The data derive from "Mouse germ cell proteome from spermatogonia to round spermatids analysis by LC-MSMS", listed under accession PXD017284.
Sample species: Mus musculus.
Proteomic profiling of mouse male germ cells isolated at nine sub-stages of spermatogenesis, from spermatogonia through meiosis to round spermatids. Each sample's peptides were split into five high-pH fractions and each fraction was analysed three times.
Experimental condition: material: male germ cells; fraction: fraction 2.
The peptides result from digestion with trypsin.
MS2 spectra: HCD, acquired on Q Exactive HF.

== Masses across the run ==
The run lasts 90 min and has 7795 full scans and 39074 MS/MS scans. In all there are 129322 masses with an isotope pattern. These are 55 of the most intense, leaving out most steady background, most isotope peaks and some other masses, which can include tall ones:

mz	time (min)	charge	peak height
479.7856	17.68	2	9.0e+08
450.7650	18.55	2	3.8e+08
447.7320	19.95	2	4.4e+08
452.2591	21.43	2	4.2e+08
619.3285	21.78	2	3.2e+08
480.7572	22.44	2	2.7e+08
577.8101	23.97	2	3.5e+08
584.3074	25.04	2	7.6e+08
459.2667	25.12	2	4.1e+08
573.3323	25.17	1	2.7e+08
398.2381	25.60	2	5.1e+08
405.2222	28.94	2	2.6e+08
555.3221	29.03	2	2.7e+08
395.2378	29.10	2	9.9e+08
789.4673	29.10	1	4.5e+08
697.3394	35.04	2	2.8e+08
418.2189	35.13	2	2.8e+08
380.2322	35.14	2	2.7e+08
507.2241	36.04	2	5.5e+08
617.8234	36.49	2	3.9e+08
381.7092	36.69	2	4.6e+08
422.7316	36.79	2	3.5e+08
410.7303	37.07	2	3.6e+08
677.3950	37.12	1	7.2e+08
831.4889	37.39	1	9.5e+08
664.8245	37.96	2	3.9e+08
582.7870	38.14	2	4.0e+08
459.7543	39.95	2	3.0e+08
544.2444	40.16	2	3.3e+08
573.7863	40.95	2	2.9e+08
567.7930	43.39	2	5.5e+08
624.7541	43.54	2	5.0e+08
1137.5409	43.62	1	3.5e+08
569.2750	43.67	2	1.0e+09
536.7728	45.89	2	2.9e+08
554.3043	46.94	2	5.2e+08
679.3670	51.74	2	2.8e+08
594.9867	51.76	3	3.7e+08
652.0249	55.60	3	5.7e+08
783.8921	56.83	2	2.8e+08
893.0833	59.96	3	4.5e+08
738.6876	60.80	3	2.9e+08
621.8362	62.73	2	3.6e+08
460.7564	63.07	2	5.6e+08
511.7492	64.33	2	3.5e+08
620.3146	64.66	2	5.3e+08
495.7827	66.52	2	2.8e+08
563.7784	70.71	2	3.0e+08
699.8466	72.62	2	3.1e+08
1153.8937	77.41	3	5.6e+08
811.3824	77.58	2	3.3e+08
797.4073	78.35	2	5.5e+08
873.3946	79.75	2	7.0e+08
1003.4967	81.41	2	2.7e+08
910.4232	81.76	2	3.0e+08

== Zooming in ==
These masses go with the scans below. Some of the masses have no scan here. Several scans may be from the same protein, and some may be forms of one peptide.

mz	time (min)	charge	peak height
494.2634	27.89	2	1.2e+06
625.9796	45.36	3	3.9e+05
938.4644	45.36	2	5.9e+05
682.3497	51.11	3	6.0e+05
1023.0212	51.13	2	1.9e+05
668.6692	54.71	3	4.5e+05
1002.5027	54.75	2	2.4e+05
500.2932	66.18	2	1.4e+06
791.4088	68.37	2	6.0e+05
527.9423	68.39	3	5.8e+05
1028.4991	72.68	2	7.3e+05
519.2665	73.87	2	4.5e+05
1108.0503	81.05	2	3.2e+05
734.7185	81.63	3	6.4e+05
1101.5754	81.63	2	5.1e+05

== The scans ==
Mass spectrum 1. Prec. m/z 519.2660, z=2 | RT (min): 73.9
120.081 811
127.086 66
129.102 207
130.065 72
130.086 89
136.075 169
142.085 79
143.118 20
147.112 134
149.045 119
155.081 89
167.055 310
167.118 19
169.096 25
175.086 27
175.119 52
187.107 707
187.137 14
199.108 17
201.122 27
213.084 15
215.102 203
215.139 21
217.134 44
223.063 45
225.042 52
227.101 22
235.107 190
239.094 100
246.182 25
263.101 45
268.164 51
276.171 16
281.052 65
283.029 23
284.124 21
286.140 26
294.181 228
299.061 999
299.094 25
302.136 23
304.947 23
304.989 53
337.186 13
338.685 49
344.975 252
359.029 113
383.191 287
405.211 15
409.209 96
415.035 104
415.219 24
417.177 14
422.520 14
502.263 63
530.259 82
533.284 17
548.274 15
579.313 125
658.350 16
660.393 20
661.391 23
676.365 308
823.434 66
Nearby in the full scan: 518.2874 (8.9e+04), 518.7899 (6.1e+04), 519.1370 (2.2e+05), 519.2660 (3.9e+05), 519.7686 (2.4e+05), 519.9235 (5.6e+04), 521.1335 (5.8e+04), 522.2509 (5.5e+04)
Candidate: DVFPGIDFK
Confidence: 99%
Identified fragments:
120.081	immonium F
187.107	a2
676.365	y6
383.191	int PGID
294.181	y2
129.102	y1-H2O
215.102	b2
235.107	int DF-CO
147.112	y1
579.313	y5
409.209	y3
130.086	y1-NH3
155.081	int PG
530.259	int PGIDF
823.434	y7
127.086	int PG-CO
268.164	int PGI
338.685	y6²⁺
263.101	int DF
286.140	int GID
658.350	y6-H2O
276.171	y2-H2O

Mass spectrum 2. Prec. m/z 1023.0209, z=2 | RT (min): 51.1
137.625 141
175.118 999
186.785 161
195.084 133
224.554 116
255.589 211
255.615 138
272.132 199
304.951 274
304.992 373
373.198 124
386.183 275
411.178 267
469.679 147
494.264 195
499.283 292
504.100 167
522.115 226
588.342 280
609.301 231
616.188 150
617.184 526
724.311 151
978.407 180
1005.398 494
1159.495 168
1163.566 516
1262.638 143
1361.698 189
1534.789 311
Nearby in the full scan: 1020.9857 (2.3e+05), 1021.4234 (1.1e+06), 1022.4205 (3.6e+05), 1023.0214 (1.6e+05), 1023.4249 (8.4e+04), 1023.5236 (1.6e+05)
Candidate: TFHGAGLVVPVDKN[+0.9840]DVGYR
Confidence: 90%
Identified fragments:
175.118	y1
1163.566	y10
386.183	b3
609.301	y5
494.264	y4
1361.698	y12
1262.638	y11

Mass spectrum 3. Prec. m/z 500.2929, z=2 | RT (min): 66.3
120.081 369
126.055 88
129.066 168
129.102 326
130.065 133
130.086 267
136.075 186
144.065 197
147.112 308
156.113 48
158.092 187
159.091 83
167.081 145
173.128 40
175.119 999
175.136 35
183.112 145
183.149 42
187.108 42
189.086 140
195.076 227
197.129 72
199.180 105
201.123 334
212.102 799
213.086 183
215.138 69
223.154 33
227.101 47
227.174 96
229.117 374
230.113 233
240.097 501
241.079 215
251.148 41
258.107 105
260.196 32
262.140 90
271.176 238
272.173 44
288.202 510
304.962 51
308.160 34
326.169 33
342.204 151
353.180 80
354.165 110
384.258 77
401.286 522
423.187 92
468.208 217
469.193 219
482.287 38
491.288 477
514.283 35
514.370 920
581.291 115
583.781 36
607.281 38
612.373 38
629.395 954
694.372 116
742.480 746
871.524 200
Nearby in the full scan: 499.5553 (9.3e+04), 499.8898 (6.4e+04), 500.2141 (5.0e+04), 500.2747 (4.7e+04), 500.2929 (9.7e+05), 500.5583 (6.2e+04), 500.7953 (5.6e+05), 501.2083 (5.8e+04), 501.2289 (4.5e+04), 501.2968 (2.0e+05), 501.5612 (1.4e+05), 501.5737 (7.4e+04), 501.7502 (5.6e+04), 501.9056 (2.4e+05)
Candidate: QELDLLLR
Confidence: 95%
Identified fragments:
175.119	y1
629.395	y5
514.370	y4
742.480	y6
401.286	y3
288.202	y2
240.097	b2-H2O
491.288	prec-H2O²⁺
229.117	int LD
201.123	int LD-CO
271.176	y2-NH3
230.113	a2
469.193	b4-NH3
468.208	b4-H2O
241.079	b2-NH3
871.524	y7
158.092	y1-NH3
342.204	int LDL
694.372	b6-H2O
581.291	b5-H2O
354.165	b3-NH3
199.180	int LL-CO
258.107	b2
227.174	int LL
353.180	b3-H2O
384.258	y3-NH3
612.373	y5-NH3

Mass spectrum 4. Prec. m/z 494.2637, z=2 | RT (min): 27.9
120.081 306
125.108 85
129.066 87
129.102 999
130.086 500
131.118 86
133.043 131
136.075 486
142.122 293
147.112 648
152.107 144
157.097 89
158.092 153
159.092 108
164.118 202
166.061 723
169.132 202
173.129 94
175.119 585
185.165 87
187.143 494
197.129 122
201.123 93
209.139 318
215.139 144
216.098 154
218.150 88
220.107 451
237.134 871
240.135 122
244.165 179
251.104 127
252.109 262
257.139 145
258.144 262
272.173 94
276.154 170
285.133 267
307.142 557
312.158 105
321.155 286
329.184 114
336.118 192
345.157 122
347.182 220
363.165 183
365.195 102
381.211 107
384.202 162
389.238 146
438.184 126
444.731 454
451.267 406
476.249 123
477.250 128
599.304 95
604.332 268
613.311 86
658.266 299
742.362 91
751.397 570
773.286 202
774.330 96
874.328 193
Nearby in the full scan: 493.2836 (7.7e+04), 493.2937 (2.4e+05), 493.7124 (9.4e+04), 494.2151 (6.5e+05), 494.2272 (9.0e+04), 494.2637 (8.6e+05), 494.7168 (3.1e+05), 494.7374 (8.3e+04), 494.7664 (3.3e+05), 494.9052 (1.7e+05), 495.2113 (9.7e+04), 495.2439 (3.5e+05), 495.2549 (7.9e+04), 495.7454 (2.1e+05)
Candidate: VHFSQLEK
Confidence: 99%
Identified fragments:
129.102	y1-H2O
237.134	b2
147.112	y1
751.397	y6
130.086	y1-NH3
444.731	y7²⁺
209.139	a2
120.081	immonium F
604.332	y5
258.144	y2-H2O
363.165	int FSQ
276.154	y2
384.202	b3
389.238	y3
476.249	int FSQL
345.157	int FSQ-H2O

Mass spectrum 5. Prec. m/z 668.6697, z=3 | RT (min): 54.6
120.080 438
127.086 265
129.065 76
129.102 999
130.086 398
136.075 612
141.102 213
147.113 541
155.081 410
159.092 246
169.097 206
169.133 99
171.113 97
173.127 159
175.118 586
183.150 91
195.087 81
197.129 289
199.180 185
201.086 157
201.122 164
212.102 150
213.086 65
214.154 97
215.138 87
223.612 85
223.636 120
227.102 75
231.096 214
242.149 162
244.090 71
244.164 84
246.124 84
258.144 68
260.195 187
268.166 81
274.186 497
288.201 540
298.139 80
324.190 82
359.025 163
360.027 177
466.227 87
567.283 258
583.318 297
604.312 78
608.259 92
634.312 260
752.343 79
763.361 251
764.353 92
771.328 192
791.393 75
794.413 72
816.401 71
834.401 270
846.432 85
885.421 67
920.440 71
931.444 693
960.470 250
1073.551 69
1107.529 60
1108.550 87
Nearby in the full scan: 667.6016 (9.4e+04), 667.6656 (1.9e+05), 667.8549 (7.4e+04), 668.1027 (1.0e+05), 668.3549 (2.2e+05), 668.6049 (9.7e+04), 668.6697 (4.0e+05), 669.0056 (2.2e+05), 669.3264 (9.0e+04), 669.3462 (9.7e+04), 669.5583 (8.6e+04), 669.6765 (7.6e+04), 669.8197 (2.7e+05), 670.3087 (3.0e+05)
Candidate: KFSSPGLENLPAEGSSDLR
Confidence: 99%
Identified fragments:
931.444	y9
175.118	y1
288.201	y2
120.080	immonium F
834.401	y8
634.312	y6
763.361	y7
960.470	b9
466.227	y9²⁺
846.432	b8
268.166	int PGL
298.139	int PAE
604.312	b6
816.401	y8-H2O
1073.551	b10

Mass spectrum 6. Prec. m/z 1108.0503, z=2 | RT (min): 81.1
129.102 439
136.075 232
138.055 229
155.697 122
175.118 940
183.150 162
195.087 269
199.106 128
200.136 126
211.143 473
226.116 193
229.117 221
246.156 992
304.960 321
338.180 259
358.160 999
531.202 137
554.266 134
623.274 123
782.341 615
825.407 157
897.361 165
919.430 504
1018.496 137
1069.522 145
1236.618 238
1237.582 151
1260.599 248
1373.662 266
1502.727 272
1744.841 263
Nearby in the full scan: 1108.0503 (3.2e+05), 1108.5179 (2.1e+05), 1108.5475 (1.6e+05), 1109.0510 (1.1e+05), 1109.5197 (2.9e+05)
Candidate: IDEINKELNQVMEQLGDAR
Confidence: 99%
Identified fragments:
358.160	b3
246.156	y2
175.118	y1
919.430	y8
1502.727	y13
1373.662	y12
1744.841	y15
1260.599	y11
229.117	b2
825.407	b7-NH3
1018.496	y9

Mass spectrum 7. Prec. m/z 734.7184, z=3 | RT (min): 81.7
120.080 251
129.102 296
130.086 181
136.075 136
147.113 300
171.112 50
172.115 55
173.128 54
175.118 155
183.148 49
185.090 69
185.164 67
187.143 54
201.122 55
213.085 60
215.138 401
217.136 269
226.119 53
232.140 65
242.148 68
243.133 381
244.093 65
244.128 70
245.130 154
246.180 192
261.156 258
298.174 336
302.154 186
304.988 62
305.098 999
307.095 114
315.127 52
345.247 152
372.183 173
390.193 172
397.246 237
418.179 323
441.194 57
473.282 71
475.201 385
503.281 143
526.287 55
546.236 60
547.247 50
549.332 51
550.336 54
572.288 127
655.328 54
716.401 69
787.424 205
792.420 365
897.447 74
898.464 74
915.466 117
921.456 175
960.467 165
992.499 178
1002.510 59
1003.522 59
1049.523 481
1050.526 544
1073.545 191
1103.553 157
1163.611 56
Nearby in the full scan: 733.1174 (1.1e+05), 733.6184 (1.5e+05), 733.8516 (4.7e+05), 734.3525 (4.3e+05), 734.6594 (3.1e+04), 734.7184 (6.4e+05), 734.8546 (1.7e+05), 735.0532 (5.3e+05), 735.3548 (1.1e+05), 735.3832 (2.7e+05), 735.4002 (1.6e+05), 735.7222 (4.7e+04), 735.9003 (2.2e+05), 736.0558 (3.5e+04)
Candidate: LEESLLETLATSQGNILENK
Confidence: 99%
Identified fragments:
215.138	a2
243.133	b2
147.113	y1
129.102	y1-H2O
261.156	y2
787.424	y7
130.086	y1-NH3
372.183	b3
390.193	y3
1103.553	y10
503.281	y4
572.288	b5
915.466	b8
897.447	b8-H2O
898.464	y8-NH3
244.128	y2-NH3
1002.510	y9
441.194	b4-H2O

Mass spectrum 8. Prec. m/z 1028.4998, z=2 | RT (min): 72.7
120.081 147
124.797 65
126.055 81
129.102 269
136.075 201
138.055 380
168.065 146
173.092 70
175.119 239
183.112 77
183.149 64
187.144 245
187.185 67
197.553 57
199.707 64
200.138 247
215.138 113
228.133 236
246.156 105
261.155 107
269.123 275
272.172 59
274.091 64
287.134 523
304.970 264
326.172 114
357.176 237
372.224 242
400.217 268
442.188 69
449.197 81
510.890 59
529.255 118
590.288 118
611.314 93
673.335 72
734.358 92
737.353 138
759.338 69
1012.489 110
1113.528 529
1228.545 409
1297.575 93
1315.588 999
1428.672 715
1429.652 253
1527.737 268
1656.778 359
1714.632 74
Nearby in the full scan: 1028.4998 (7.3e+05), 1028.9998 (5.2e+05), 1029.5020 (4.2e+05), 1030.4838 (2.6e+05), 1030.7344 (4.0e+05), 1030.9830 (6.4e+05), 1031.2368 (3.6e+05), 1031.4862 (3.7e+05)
Candidate: ATNIEVLSN[+0.9840]TFQFTNEAR
Confidence: 99%
Identified fragments:
1315.588	y11
1428.672	y12
1113.528	y9
287.134	b3
1228.545	y10
1656.778	y14
269.123	b3-H2O
400.217	b4
1527.737	y13
200.138	int NI-CO
372.224	a4
175.119	y1
357.176	int NIE
228.133	int NI
120.081	immonium F
737.353	y6
529.255	b5
590.288	y5
1012.489	y8
246.156	y2
1297.575	y11-H2O
173.092	b2

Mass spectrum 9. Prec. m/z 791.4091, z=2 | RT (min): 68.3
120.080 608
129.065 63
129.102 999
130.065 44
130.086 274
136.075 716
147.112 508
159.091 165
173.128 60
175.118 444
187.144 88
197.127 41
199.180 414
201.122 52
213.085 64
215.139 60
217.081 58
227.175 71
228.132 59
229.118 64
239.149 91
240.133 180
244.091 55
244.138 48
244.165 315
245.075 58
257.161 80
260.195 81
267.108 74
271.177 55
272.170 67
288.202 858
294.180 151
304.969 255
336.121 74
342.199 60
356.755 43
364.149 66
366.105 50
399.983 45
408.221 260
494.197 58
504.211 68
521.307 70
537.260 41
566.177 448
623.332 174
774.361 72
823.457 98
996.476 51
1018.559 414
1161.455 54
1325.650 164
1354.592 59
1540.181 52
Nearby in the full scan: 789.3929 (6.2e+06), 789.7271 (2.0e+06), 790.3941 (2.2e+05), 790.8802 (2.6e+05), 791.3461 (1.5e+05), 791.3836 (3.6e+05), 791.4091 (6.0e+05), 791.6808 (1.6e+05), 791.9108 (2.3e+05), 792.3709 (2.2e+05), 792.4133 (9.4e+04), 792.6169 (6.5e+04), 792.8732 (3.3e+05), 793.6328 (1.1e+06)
Candidate: KQMEELTVSEFLK
Confidence: 90%
Identified fragments:
129.102	y1-H2O
120.080	immonium F
147.112	y1
130.086	y1-NH3
240.133	b2-NH3
623.332	y5
1325.650	y11
823.457	y7
239.149	b2-H2O
260.195	y2
257.161	b2
364.149	int SEF

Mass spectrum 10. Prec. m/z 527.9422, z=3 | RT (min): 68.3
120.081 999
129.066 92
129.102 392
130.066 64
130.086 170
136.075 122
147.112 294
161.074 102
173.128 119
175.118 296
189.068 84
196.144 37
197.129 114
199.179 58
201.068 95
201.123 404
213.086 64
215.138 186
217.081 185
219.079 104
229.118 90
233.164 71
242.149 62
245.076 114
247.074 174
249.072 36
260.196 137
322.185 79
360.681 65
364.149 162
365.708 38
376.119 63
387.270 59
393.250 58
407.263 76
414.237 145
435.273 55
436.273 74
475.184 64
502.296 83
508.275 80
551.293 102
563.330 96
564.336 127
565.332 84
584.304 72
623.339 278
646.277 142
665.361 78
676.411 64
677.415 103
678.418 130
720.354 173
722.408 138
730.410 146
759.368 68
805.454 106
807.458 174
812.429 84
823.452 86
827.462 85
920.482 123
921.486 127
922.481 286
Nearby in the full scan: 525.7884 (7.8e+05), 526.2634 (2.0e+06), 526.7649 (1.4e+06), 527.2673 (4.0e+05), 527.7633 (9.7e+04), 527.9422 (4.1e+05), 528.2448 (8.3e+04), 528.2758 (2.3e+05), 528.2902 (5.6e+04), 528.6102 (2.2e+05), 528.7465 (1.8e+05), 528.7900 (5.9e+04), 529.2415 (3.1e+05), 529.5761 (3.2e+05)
The same neutral mass as scan 9, in a different charge state and at about the same time. Recurring here: that scan's y1, y2, y5 and y7.
Candidate: KQMEELTVSEFLK
Confidence: 99%
Identified fragments:
120.081	b2-H2O²⁺
129.102	y1-H2O
147.112	y1
623.339	y5
130.086	y1-NH3
364.149	int SEF
722.408	y6
260.196	y2
823.452	y7
407.263	y3
759.368	b6

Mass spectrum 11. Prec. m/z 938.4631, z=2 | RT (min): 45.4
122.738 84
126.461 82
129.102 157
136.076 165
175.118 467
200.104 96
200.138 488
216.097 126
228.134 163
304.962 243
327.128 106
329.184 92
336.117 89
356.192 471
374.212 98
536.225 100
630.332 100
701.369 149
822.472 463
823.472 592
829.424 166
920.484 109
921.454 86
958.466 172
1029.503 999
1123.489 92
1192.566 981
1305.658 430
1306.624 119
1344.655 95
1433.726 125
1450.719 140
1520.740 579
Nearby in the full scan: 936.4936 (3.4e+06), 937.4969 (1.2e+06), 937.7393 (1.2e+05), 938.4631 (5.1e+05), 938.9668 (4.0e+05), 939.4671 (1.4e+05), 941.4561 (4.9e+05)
Candidate: NLQSQLYAEQAQQQAR
Confidence: 99%
Identified fragments:
1029.503	y9
1192.566	y10
1520.740	y13
200.138	a2
356.192	b3
175.118	y1
1305.658	y11
958.466	y8
829.424	y7
136.076	immonium Y
228.134	b2
701.369	y6
216.097	int QS
630.332	y5
374.212	y3
200.104	int QA

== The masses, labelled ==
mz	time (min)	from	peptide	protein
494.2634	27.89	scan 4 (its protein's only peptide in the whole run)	VHFSQLEK	Ctc1 (rests on one peptide)
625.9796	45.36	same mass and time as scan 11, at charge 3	NLQSQLYAEQAQQQAR	Cap-specific mRNA (nucleoside-2'-O-)-methyltransferase 1 (Q6A027)
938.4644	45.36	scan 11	NLQSQLYAEQAQQQAR	Cap-specific mRNA (nucleoside-2'-O-)-methyltransferase 1 (Q6A027)
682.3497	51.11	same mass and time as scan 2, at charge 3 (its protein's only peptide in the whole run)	TFHGAGLVVPVDKN[+0.9840]DVGYR	Hpf1 (rests on one peptide)
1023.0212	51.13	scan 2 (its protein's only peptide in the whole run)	TFHGAGLVVPVDKN[+0.9840]DVGYR	Hpf1 (rests on one peptide)
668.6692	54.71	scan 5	KFSSPGLENLPAEGSSDLR	Cap-specific mRNA (nucleoside-2'-O-)-methyltransferase 1 (Q6A027)
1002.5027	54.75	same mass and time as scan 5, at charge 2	KFSSPGLENLPAEGSSDLR	Cap-specific mRNA (nucleoside-2'-O-)-methyltransferase 1 (Q6A027)
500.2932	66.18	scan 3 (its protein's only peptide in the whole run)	QELDLLLR	Naglu (rests on one peptide)
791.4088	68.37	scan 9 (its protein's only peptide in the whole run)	KQMEELTVSEFLK	Birc5 (rests on one peptide)
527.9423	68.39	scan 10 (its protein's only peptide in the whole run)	KQMEELTVSEFLK	Birc5 (rests on one peptide)
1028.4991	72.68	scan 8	ATNIEVLSN[+0.9840]TFQFTNEAR	Csde1
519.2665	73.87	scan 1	DVFPGIDFK	Dync2h1
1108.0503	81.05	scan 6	IDEINKELNQVMEQLGDAR	Smc1a
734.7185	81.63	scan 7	LEESLLETLATSQGNILENK	Dync2h1
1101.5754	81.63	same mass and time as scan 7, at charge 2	LEESLLETLATSQGNILENK	Dync2h1

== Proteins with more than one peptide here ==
- Scans 1 and 7: 2 peptides of Cytoplasmic dynein 2 heavy chain 1 (Dync2h1, Q45VK7). These scans cover residues 1924-1932 and 3435-3454 of its 4306 residues.
- Scans 5 and 11: 2 peptides of Cap-specific mRNA (nucleoside-2'-O-)-methyltransferase 1 (mKIAA0646, Q6A027). These scans cover residues 185-203 and 327-342 of its 749 residues.